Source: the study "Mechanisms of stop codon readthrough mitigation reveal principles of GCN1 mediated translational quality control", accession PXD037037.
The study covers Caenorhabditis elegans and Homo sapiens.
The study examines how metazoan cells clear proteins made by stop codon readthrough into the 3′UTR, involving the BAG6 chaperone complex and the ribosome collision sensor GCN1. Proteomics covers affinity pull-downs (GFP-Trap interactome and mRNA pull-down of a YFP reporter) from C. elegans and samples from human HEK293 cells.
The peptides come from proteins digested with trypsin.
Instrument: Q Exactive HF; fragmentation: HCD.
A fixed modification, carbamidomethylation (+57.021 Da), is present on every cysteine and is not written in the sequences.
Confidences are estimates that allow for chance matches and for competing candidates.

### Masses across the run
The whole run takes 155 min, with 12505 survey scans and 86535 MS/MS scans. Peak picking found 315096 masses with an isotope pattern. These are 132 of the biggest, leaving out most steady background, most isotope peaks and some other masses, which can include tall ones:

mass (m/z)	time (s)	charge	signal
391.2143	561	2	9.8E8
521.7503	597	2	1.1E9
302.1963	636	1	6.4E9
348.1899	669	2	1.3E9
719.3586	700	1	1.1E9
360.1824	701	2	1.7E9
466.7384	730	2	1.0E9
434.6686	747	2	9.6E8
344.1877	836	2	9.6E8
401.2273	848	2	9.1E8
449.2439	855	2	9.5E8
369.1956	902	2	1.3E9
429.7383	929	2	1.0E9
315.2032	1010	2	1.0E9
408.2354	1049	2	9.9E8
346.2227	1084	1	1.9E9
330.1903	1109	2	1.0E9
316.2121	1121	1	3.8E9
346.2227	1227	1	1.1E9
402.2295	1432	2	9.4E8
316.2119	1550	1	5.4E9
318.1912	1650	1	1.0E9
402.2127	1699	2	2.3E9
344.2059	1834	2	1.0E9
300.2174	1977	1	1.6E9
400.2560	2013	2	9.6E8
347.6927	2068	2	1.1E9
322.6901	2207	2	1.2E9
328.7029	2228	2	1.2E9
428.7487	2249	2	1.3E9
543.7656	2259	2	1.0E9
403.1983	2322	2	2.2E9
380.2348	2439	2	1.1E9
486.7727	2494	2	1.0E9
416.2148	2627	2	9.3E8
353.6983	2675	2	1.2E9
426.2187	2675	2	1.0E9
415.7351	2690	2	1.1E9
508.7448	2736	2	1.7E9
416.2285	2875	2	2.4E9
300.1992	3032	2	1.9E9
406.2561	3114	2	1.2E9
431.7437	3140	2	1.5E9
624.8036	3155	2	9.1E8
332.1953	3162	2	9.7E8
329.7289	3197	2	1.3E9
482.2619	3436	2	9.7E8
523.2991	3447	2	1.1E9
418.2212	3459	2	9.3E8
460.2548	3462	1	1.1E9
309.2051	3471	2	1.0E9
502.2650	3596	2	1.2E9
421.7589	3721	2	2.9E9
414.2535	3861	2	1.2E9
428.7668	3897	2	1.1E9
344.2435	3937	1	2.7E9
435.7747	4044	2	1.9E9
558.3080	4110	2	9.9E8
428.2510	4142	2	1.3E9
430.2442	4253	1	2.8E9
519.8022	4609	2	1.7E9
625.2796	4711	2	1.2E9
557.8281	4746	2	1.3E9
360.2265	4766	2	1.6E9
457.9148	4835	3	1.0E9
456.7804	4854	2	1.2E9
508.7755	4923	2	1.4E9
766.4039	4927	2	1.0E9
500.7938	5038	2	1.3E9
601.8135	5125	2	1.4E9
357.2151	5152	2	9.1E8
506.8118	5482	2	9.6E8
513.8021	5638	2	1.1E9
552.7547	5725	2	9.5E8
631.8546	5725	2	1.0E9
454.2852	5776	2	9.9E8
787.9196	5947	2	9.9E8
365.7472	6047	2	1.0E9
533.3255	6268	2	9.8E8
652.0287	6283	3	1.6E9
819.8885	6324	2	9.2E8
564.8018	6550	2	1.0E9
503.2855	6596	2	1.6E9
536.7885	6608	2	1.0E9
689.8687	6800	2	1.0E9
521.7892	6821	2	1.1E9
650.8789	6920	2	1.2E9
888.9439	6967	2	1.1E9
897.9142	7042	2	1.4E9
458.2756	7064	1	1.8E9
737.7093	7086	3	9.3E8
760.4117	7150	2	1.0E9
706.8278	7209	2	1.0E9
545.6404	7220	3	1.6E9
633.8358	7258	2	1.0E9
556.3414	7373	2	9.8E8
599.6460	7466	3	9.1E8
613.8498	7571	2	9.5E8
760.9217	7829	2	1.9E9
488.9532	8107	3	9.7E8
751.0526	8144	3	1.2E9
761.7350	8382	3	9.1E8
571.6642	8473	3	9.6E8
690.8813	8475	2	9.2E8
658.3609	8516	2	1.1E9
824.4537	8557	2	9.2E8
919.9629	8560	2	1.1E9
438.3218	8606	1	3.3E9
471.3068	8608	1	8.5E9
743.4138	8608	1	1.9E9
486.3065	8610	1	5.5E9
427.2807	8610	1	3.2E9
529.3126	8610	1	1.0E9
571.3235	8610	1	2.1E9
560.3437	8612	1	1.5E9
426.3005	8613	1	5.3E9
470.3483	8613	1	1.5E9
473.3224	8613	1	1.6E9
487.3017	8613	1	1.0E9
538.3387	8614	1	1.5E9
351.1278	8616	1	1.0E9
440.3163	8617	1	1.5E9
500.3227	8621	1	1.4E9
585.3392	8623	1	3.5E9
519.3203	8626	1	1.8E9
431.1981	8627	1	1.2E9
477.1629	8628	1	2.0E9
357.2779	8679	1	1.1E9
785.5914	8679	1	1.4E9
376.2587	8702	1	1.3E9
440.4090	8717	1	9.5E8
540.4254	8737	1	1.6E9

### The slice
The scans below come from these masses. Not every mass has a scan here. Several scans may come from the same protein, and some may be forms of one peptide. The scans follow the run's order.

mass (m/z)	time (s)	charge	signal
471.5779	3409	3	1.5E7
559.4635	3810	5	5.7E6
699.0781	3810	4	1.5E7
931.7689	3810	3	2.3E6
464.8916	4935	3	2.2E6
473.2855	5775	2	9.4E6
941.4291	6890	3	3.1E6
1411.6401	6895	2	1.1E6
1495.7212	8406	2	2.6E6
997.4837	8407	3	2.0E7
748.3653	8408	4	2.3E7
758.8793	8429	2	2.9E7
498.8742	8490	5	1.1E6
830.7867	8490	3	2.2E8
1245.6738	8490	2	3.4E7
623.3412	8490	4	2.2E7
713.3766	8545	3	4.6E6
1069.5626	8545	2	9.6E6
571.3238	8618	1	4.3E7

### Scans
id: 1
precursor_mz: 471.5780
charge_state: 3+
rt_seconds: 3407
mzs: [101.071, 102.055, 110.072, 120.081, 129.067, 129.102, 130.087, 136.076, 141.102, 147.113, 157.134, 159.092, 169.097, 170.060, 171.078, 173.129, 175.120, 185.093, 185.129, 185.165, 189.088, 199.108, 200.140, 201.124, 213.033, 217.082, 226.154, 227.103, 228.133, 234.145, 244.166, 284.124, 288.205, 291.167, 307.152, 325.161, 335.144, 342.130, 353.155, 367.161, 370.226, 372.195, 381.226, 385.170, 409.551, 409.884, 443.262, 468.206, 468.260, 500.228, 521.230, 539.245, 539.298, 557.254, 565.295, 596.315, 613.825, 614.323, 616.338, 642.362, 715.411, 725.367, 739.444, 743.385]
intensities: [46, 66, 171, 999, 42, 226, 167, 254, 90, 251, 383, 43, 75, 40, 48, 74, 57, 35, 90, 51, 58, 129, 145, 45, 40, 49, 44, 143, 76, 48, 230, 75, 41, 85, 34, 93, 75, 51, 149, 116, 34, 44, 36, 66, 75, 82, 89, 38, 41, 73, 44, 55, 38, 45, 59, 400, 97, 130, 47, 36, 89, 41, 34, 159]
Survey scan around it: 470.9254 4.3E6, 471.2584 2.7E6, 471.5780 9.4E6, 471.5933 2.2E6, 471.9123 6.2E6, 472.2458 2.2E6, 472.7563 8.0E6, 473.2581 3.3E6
Rank 1: APEGTTLFGASHPK, very strong
Source protein: Elongation factor Ts, mitochondrial (tsfm-1, Q20819)
Peak annotations:
| m/z | ion |
|---|---|
| 101.071 | internal GA-28 |
| 102.055 | imm(E) |
| 110.072 | imm(H) |
| 120.081 | imm(F) |
| 129.067 | internal GA |
| 129.102 | y1-18 |
| 130.087 | y1-17 |
| 141.102 | a2 |
| 147.113 | y1 |
| 169.097 | b2 |
| 199.108 | internal PE-28 |
| 226.154 | y2-18 |
| 227.103 | internal PE |
| 244.166 | y2 |
| 284.124 | internal PEG |
| 353.155 | internal GASH |
| 372.195 | y7(2+) |
| 381.226 | y3 |
| 385.170 | internal PEGT |
| 468.260 | y4 |
| 539.245 | b6-18 |
| 539.298 | y5 |
| 557.254 | b6 |
| 596.315 | y6 |
| 725.367 | y7-18 |
| 743.385 | y7 |

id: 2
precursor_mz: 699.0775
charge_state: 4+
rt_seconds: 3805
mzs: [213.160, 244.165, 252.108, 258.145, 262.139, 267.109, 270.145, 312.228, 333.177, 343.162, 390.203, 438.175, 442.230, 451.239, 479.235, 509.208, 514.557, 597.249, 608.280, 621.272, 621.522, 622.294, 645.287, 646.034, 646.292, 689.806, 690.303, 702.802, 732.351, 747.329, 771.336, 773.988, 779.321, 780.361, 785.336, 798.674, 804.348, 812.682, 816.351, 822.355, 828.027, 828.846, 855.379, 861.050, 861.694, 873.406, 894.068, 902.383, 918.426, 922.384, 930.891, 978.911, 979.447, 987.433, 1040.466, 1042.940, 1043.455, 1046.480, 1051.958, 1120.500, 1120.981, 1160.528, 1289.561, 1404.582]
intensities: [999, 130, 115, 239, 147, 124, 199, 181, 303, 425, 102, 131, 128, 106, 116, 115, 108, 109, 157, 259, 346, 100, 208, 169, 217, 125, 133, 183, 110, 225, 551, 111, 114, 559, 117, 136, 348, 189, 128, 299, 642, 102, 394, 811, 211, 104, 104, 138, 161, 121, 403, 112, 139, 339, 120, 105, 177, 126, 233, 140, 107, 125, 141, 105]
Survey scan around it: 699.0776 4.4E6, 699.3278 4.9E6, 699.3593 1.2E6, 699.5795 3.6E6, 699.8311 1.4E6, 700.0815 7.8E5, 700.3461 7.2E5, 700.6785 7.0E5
Rank 1: LVVAGNHELGFDHDENQGERQDADK, very strong
Source protein: UPF0046 protein K07C11.7 (K07C11.7, Q21268)
Peak annotations:
| m/z | ion |
|---|---|
| 213.160 | b2 |
| 252.108 | internal NH |
| 262.139 | y2 |
| 267.109 | internal HE |
| 312.228 | b3 |
| 333.177 | y3 |
| 438.175 | internal GNHE |
| 514.557 | y13(3+) |
| 621.272 | y22(4+) |
| 621.522 | y22(4+) 13C |
| 645.287 | y11(2+) |
| 646.034 | y23(4+) |
| 702.802 | y12(2+) |
| 732.351 | y6 |
| 747.329 | y19(3+) |
| 771.336 | y13(2+) |
| 785.336 | y20(3+) |
| 804.348 | y21(3+) |
| 828.027 | y22(3+) |
| 828.846 | y14(2+) |
| 861.050 | y23(3+) |
| 894.068 | y24(3+) |
| 902.383 | y15(2+) |
| 918.426 | y8 |
| 922.384 | y16-17(2+) |
| 930.891 | y16(2+) |
| 978.911 | y17-17(2+) |
| 987.433 | y17(2+) |
| 1042.940 | y18-18(2+) |
| 1043.455 | y18-17(2+) |
| 1046.480 | y9 |
| 1051.958 | y18(2+) |
| 1120.500 | y19(2+) |
| 1160.528 | y10 |
| 1289.561 | y11 |
| 1404.582 | y12 |

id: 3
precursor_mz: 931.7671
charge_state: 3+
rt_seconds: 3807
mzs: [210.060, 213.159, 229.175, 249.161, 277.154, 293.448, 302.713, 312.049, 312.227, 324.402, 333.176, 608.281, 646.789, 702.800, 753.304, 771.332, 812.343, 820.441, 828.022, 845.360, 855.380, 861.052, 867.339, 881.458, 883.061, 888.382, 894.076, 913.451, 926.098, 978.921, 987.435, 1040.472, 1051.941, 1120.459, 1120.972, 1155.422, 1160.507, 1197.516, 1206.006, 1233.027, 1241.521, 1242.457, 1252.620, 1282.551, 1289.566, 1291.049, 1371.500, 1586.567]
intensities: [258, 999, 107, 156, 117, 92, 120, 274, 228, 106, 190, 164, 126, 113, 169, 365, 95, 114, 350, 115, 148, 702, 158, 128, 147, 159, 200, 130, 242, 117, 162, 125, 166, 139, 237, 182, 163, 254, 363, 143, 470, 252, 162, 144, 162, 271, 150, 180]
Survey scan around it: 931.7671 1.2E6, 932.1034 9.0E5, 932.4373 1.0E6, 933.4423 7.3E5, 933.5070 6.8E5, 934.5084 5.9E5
The same neutral mass as scan 2, in a different charge state and at about the same time. The peaks in common include that scan's y3, y10, y11, y12(2+), y13(2+), y17(2+), y18(2+) and y22(3+).
Rank 1: LVVAGNHELGFDHDENQGERQDADK, strong
Source protein: UPF0046 protein K07C11.7 (K07C11.7, Q21268)
Peak annotations:
| m/z | ion |
|---|---|
| 213.159 | b2 |
| 312.227 | b3 |
| 333.176 | y3 |
| 702.800 | y12(2+) |
| 771.332 | y13(2+) |
| 820.441 | b8 |
| 828.022 | y22(3+) |
| 926.098 | parent-17(3+) |
| 978.921 | y17-17(2+) |
| 987.435 | y17(2+) |
| 1051.941 | y18(2+) |
| 1160.507 | y10 |
| 1197.516 | y21-17(2+) |
| 1206.006 | y21(2+) |
| 1233.027 | y22-17(2+) |
| 1241.521 | y22(2+) |
| 1252.620 | b12 |
| 1282.551 | y23-17(2+) |
| 1289.566 | y11 |
| 1291.049 | y23(2+) |

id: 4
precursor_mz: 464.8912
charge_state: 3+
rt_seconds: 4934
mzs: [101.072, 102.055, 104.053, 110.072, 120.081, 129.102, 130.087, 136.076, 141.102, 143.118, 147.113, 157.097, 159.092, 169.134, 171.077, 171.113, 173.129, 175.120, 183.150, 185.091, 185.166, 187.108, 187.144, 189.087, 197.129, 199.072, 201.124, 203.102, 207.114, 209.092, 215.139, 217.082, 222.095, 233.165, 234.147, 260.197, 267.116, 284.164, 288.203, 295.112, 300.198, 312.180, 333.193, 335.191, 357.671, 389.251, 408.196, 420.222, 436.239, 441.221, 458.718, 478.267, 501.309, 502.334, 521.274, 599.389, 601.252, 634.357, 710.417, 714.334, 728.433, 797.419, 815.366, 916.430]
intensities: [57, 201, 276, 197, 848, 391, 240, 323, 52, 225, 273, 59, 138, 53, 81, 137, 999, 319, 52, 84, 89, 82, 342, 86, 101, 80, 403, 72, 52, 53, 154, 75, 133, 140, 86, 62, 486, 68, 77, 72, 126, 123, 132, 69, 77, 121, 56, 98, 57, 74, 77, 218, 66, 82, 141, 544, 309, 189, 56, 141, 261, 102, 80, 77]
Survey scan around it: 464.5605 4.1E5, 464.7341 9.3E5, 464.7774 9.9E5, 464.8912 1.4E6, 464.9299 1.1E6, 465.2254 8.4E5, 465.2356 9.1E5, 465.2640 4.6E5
Rank 1: ESFITTICEHR, very strong
Source protein: Anaphase-promoting complex subunit emb-1 (emb-1, Q09410)
Peak annotations:
| m/z | ion |
|---|---|
| 102.055 | a1 |
| 110.072 | imm(H) |
| 120.081 | imm(F) |
| 175.120 | y1 |
| 189.087 | a2 |
| 199.072 | b2-18 |
| 217.082 | b2 |
| 312.180 | y2 |
| 357.671 | y5(2+) |
| 408.196 | y6(2+) |
| 441.221 | y3 |
| 458.718 | y7(2+) |
| 601.252 | y4 |
| 714.334 | y5 |
| 916.430 | y7 |
Probable second peptide in the scan: SIEPLTIR (2+), giving b2 201.124, y2 288.203, y3 389.251, y4 502.334, y5 599.389, y6 728.433

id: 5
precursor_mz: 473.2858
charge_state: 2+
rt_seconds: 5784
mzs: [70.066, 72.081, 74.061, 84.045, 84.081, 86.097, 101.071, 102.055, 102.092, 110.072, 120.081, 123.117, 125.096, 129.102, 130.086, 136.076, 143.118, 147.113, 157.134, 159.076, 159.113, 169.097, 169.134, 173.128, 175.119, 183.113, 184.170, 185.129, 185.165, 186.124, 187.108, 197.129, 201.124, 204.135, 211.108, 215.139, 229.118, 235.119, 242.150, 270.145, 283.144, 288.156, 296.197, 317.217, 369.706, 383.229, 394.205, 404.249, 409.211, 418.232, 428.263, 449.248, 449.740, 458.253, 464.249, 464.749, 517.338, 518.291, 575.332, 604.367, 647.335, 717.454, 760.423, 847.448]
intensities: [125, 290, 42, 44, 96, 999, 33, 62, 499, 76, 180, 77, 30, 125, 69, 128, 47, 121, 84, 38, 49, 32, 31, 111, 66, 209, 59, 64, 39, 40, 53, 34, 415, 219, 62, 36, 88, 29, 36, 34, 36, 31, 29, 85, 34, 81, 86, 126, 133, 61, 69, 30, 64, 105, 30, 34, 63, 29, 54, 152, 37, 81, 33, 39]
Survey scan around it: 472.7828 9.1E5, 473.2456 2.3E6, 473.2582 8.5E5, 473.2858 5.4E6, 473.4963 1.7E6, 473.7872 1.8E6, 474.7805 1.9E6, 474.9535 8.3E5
Rank 1: EVLSLSIGK, very strong
Source protein: Elongation factor Ts, mitochondrial (tsfm-1, Q20819)
Peak annotations:
| m/z | ion |
|---|---|
| 72.081 | imm(V) |
| 84.045 | imm(E-18) |
| 84.081 | imm(K-17) |
| 86.097 | imm(L/I) |
| 102.055 | a1 |
| 129.102 | y1-18 |
| 130.086 | y1-17 |
| 147.113 | y1 |
| 186.124 | y2-18 |
| 187.108 | y2-17 |
| 201.124 | a2 |
| 204.135 | y2 |
| 211.108 | b2-18 |
| 229.118 | b2 |
| 270.145 | internal SLS-18 |
| 288.156 | internal SLS |
| 317.217 | y3 |
| 404.249 | y4 |
| 517.338 | y5 |
| 604.367 | y6 |
| 717.454 | y7 |

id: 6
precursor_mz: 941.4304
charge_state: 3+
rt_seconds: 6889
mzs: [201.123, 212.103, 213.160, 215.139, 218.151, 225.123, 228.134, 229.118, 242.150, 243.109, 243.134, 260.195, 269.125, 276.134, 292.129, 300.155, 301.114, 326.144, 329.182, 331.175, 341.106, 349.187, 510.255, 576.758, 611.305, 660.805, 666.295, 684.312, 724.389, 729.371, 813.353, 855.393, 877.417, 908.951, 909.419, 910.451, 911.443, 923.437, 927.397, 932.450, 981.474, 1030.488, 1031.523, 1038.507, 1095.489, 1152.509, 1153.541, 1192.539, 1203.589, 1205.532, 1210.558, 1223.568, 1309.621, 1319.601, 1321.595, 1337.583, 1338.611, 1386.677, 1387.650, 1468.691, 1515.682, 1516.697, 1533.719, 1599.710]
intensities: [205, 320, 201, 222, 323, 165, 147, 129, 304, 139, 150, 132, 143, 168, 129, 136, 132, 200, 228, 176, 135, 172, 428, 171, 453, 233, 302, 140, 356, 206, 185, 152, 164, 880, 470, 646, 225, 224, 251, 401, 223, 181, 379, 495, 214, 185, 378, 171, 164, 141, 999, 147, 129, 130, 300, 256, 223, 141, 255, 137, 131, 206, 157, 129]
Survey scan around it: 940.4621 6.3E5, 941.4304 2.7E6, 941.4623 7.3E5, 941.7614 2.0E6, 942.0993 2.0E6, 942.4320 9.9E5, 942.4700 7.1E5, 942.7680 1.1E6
Rank 1: GGPGGPGGFEGGPAGAGGFQGN[+0.9840]GAGELTYEAK, very strong
Source protein: Transthyretin-like family protein (ttr-50, G5EE48)
Peak annotations:
| m/z | ion |
|---|---|
| 201.123 | y2-17 |
| 212.103 | b3 |
| 215.139 | internal LT |
| 218.151 | y2 |
| 225.123 | internal EL-18 |
| 243.109 | internal GAGG |
| 243.134 | internal EL |
| 269.125 | b4 |
| 276.134 | internal FQ |
| 300.155 | internal GEL |
| 301.114 | internal QGN[+0.9840] |
| 326.144 | b5 |
| 329.182 | y3-18 |
| 510.255 | y4 |
| 611.305 | y5 |
| 660.805 | y13-18(2+) |
| 666.295 | b9-18 |
| 684.312 | b9 |
| 724.389 | y6 |
| 813.353 | b10 |
| 855.393 | y18-18(2+) |
| 910.451 | y8 |
| 927.397 | b12 |
| 1038.507 | y10 |
| 1095.489 | b14 |
| 1152.509 | b15 |
| 1153.541 | y11 |
| 1192.539 | y12-18 |
| 1205.532 | b16-18 |
| 1210.558 | y12 |
| 1321.595 | y13-17 |
| 1337.583 | b18 |
| 1338.611 | y13 |
| 1599.710 | y16 |

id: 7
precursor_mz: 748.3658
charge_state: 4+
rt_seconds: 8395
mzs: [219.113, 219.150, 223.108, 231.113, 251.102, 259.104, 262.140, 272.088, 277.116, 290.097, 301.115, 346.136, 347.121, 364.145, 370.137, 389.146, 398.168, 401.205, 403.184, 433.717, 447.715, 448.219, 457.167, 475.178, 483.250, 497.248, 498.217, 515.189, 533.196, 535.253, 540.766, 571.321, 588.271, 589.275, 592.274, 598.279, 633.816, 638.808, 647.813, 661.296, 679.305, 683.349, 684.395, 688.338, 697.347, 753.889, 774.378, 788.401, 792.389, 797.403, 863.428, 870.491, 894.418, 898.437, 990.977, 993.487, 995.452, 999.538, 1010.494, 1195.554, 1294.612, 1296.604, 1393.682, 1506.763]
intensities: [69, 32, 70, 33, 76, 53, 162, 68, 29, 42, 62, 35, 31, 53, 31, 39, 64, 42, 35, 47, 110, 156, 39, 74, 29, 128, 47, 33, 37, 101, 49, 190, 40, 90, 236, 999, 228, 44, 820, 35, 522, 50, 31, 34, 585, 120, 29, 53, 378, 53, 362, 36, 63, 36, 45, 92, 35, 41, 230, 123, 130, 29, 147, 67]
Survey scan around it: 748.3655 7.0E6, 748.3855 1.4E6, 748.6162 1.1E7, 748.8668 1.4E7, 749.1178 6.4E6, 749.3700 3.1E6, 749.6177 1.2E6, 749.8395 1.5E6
Rank 1: SLTGHNHFVSDVVISSDGQFALSGSWDK, very strong
Source protein: Small ribosomal subunit protein RACK1 (rack-1, Q21215)
Peak annotations:
| m/z | ion |
|---|---|
| 219.113 | internal FA |
| 262.140 | y2 |
| 272.088 | internal SSD-18 |
| 290.097 | internal SSD |
| 301.115 | internal DGQ |
| 347.121 | internal SSDG |
| 389.146 | internal SWD |
| 401.205 | internal VSDV |
| 403.184 | internal ISSD |
| 447.715 | b8(2+) |
| 448.219 | y3 |
| 497.248 | b9(2+) |
| 535.253 | y4 |
| 540.766 | b10(2+) |
| 589.275 | b11-18(2+) |
| 592.274 | y5 |
| 598.279 | b11(2+) |
| 638.808 | b12-18(2+) |
| 647.813 | b12(2+) |
| 661.296 | y6-18 |
| 679.305 | y6 |
| 688.338 | b13-18(2+) |
| 697.347 | b13(2+) |
| 753.889 | b14(2+) |
| 774.378 | y7-18 |
| 788.401 | b15-18(2+) |
| 792.389 | y7 |
| 797.403 | b15(2+) |
| 863.428 | y8 |
| 894.418 | b8 |
| 898.437 | b17(2+) |
| 990.977 | b19(2+) |
| 993.487 | b9 |
| 1010.494 | y9 |
| 1195.554 | b11 |
| 1294.612 | b12 |
| 1393.682 | b13 |
| 1506.763 | b14 |

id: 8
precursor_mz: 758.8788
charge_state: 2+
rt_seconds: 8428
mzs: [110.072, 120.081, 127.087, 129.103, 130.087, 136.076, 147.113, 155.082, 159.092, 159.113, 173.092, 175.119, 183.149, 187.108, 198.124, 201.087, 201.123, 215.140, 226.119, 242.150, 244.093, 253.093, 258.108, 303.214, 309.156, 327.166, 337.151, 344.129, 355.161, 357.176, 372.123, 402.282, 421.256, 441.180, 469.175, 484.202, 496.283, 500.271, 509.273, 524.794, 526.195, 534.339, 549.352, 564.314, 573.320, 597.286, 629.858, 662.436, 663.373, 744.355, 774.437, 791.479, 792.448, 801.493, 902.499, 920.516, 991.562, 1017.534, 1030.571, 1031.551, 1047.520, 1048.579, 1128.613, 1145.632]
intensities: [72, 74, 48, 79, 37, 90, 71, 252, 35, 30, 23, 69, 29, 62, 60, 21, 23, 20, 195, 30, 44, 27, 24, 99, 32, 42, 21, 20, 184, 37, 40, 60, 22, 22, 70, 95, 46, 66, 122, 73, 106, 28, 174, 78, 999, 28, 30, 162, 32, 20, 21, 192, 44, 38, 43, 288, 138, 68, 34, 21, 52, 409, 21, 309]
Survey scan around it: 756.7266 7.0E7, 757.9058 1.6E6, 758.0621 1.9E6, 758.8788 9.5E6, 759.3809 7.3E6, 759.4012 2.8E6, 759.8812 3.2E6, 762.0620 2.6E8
Rank 1: no reliable match

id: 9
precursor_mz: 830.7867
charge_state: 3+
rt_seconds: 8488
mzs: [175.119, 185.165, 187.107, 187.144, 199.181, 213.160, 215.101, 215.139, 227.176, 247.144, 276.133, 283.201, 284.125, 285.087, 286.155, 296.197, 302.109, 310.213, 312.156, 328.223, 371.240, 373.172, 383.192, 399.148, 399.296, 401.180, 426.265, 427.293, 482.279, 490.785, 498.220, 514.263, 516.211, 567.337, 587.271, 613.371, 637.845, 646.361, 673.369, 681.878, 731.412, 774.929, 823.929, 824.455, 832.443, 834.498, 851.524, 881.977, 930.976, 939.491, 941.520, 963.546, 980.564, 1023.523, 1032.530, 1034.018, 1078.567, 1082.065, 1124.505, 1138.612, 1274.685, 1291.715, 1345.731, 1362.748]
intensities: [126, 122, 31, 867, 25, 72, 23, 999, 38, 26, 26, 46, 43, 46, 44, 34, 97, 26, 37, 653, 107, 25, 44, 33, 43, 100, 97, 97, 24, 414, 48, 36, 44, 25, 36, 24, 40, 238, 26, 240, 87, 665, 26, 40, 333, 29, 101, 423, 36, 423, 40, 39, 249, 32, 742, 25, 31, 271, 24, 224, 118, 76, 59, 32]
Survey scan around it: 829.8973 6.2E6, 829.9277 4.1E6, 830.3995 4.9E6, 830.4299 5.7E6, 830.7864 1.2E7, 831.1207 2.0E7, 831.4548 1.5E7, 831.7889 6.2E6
Rank 1: TILVWDVDSVAPVDEGPIGRPVR, very strong
Source protein: Small ribosomal subunit protein RACK1 (rack-1, Q21215)
Peak annotations:
| m/z | ion |
|---|---|
| 175.119 | y1 |
| 185.165 | internal LV-28 |
| 187.107 | internal SV |
| 187.144 | a2 |
| 199.181 | internal IL-28 |
| 213.160 | internal LV |
| 215.101 | internal DV |
| 215.139 | b2 |
| 227.176 | internal IL |
| 284.125 | internal EGP |
| 286.155 | internal VW |
| 310.213 | b3-18 |
| 312.156 | internal PVD |
| 328.223 | b3 |
| 371.240 | y3 |
| 373.172 | internal DSVA |
| 383.192 | internal APVD |
| 399.148 | internal DEGP |
| 399.296 | a4 |
| 401.180 | internal VWD |
| 426.265 | y8(2+) |
| 427.293 | b4 |
| 490.785 | y9(2+) |
| 498.220 | internal PVDEG |
| 514.263 | internal LVWD |
| 516.211 | internal WDVD |
| 567.337 | y5-17 |
| 613.371 | b5 |
| 637.845 | y12-17(2+) |
| 646.361 | y12(2+) |
| 673.369 | y13-17(2+) |
| 681.878 | y13(2+) |
| 731.412 | y14(2+) |
| 774.929 | y15(2+) |
| 823.929 | y16-17(2+) |
| 832.443 | y16(2+) |
| 834.498 | y8-17 |
| 851.524 | y8 |
| 881.977 | y17(2+) |
| 930.976 | y18-17(2+) |
| 939.491 | y18(2+) |
| 963.546 | y9-17 |
| 980.564 | y9 |
| 1023.523 | y19-18(2+) |
| 1032.530 | y19(2+) |
| 1078.567 | y10-17 |
| 1082.065 | y20(2+) |
| 1138.612 | y21(2+) |
| 1274.685 | y12-17 |
| 1291.715 | y12 |
| 1345.731 | y13-17 |
| 1362.748 | y13 |

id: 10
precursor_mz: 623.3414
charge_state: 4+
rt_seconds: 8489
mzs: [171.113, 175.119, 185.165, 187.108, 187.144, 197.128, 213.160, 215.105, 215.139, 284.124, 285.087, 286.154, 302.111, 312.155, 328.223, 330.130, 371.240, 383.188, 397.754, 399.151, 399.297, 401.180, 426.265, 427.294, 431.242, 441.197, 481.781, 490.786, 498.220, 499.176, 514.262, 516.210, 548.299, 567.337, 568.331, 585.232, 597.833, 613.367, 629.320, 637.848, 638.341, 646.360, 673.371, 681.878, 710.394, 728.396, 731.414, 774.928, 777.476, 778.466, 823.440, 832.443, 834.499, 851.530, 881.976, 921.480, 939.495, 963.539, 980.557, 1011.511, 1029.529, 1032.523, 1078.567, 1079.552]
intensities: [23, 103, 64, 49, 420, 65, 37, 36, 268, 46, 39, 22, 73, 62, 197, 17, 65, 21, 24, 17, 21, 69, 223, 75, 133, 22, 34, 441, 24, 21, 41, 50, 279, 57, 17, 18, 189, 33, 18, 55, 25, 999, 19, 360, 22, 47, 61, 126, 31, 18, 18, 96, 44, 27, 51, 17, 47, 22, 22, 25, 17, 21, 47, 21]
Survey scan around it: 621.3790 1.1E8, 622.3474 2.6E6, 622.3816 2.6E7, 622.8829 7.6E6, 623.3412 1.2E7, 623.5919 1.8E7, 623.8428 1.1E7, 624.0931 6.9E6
The same neutral mass as scan 9, at another charge and at about the same time. Recurring here: that scan's y12(2+), y13(2+), y14(2+), y15(2+), y16(2+), y17(2+), y18(2+) and y19(2+).
Rank 1: TILVWDVDSVAPVDEGPIGRPVR, very strong
Source protein: Small ribosomal subunit protein RACK1 (rack-1, Q21215)
Peak annotations:
| m/z | ion |
|---|---|
| 171.113 | internal VA |
| 175.119 | y1 |
| 185.165 | internal LV-28 |
| 187.108 | internal SV |
| 187.144 | a2 |
| 197.128 | b2-18 |
| 213.160 | internal LV |
| 215.105 | internal DV |
| 215.139 | b2 |
| 284.124 | internal EGP |
| 286.154 | internal VW |
| 312.155 | internal PVD |
| 328.223 | b3 |
| 330.130 | internal DVD |
| 371.240 | y3 |
| 397.754 | y7(2+) |
| 399.151 | internal DEGP |
| 399.297 | a4 |
| 401.180 | internal VWD |
| 426.265 | y8(2+) |
| 427.294 | b4 |
| 431.242 | y12(3+) |
| 441.197 | internal PVDE |
| 481.781 | y9-18(2+) |
| 490.786 | y9(2+) |
| 498.220 | internal PVDEG |
| 516.210 | internal WDVD |
| 548.299 | y10(2+) |
| 567.337 | y5-17 |
| 597.833 | y11(2+) |
| 613.367 | b5 |
| 637.848 | y12-17(2+) |
| 646.360 | y12(2+) |
| 673.371 | y13-17(2+) |
| 681.878 | y13(2+) |
| 710.394 | b6-18 |
| 728.396 | b6 |
| 731.414 | y14(2+) |
| 774.928 | y15(2+) |
| 777.476 | y7-17 |
| 823.440 | y16-18(2+) |
| 832.443 | y16(2+) |
| 834.499 | y8-17 |
| 851.530 | y8 |
| 881.976 | y17(2+) |
| 939.495 | y18(2+) |
| 963.539 | y9-17 |
| 980.557 | y9 |
| 1011.511 | b9-18 |
| 1029.529 | b9 |
| 1032.523 | y19(2+) |
| 1078.567 | y10-17 |

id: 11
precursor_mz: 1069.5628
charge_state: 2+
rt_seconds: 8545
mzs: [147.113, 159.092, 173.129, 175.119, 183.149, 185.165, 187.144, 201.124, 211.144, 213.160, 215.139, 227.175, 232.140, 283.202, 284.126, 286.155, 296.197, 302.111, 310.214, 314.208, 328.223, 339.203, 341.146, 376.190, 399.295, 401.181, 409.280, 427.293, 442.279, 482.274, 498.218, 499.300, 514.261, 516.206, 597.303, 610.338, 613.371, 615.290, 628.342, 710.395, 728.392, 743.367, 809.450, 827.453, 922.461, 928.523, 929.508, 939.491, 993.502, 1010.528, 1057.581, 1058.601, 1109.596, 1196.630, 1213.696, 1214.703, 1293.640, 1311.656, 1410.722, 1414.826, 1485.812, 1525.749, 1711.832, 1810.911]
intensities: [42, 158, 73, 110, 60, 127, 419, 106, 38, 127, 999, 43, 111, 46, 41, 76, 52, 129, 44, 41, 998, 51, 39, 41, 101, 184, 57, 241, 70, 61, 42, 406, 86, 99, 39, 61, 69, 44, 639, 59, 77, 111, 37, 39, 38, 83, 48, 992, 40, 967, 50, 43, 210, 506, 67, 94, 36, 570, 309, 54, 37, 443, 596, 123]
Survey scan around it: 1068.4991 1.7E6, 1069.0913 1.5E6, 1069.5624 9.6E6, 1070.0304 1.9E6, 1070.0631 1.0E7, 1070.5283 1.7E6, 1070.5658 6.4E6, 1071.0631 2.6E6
Relative to scan 10, this peptide measures about 352.23 Da lighter. Shared peaks include that scan's b2, b3, b4, b5, b6 and y1. Shifted by that mass: scan 10's y8 to 499.300 (y5 here), y9 to 628.342 (y6 here).
Rank 1: TILVWDVDSVAPVDEGPIGR, very strong
Source protein: Small ribosomal subunit protein RACK1 (rack-1, Q21215)
Peak annotations:
| m/z | ion |
|---|---|
| 159.092 | imm(W) |
| 175.119 | y1 |
| 183.149 | internal PI-28 |
| 185.165 | internal LV-28 |
| 187.144 | a2 |
| 211.144 | internal PI |
| 213.160 | internal LV |
| 215.139 | b2 |
| 227.175 | internal IL |
| 232.140 | y2 |
| 284.126 | internal EGP |
| 286.155 | internal VW |
| 302.111 | internal WD |
| 310.214 | b3-18 |
| 328.223 | b3 |
| 399.295 | a4 |
| 401.181 | internal VWD |
| 409.280 | b4-18 |
| 427.293 | b4 |
| 442.279 | y4 |
| 482.274 | y5-17 |
| 498.218 | internal PVDEG |
| 499.300 | y5 |
| 516.206 | internal WDVD |
| 610.338 | y6-18 |
| 613.371 | b5 |
| 628.342 | y6 |
| 728.392 | b6 |
| 743.367 | y7 |
| 809.450 | b7-18 |
| 922.461 | y9-17 |
| 939.491 | y9 |
| 993.502 | y10-17 |
| 1010.528 | y10 |
| 1109.596 | y11 |
| 1196.630 | y12 |
| 1293.640 | y13-18 |
| 1311.656 | y13 |
| 1410.722 | y14 |
| 1525.749 | y15 |
| 1711.832 | y16 |
| 1810.911 | y17 |

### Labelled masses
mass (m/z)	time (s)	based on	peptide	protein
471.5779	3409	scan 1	APEGTTLFGASHPK	tsfm-1
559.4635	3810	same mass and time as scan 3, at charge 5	LVVAGNHELGFDHDENQGERQDADK	K07C11.7
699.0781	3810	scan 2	LVVAGNHELGFDHDENQGERQDADK	K07C11.7
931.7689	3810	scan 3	LVVAGNHELGFDHDENQGERQDADK	K07C11.7
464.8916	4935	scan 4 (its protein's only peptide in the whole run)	ESFITTICEHR	emb-1 (rests on one peptide)
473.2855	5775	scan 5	EVLSLSIGK	tsfm-1
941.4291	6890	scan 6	GGPGGPGGFEGGPAGAGGFQGN[+0.9840]GAGELTYEAK	ttr-50
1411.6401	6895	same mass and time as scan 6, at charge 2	GGPGGPGGFEGGPAGAGGFQGN[+0.9840]GAGELTYEAK	ttr-50
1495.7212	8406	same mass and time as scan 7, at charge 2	SLTGHNHFVSDVVISSDGQFALSGSWDK	rack-1
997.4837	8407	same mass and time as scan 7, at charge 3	SLTGHNHFVSDVVISSDGQFALSGSWDK	rack-1
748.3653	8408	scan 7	SLTGHNHFVSDVVISSDGQFALSGSWDK	rack-1
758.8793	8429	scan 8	unknown	-
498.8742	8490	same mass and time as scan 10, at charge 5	TILVWDVDSVAPVDEGPIGRPVR	rack-1
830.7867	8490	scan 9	TILVWDVDSVAPVDEGPIGRPVR	rack-1
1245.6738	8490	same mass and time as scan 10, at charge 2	TILVWDVDSVAPVDEGPIGRPVR	rack-1
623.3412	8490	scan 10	TILVWDVDSVAPVDEGPIGRPVR	rack-1
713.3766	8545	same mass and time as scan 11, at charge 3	TILVWDVDSVAPVDEGPIGR	rack-1
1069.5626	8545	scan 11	TILVWDVDSVAPVDEGPIGR	rack-1
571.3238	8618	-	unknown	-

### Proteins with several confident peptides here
- Scans 1 and 5: 2 peptides of Elongation factor Ts, mitochondrial (tsfm-1, Q20819). These scans cover residues 161-169 and 184-197 of its 316 residues.
- Scans 7, 9, 10 and 11: 3 peptides of Small ribosomal subunit protein RACK1 (rack-1, Q21215). These scans cover residues 41-91 of its 325 residues.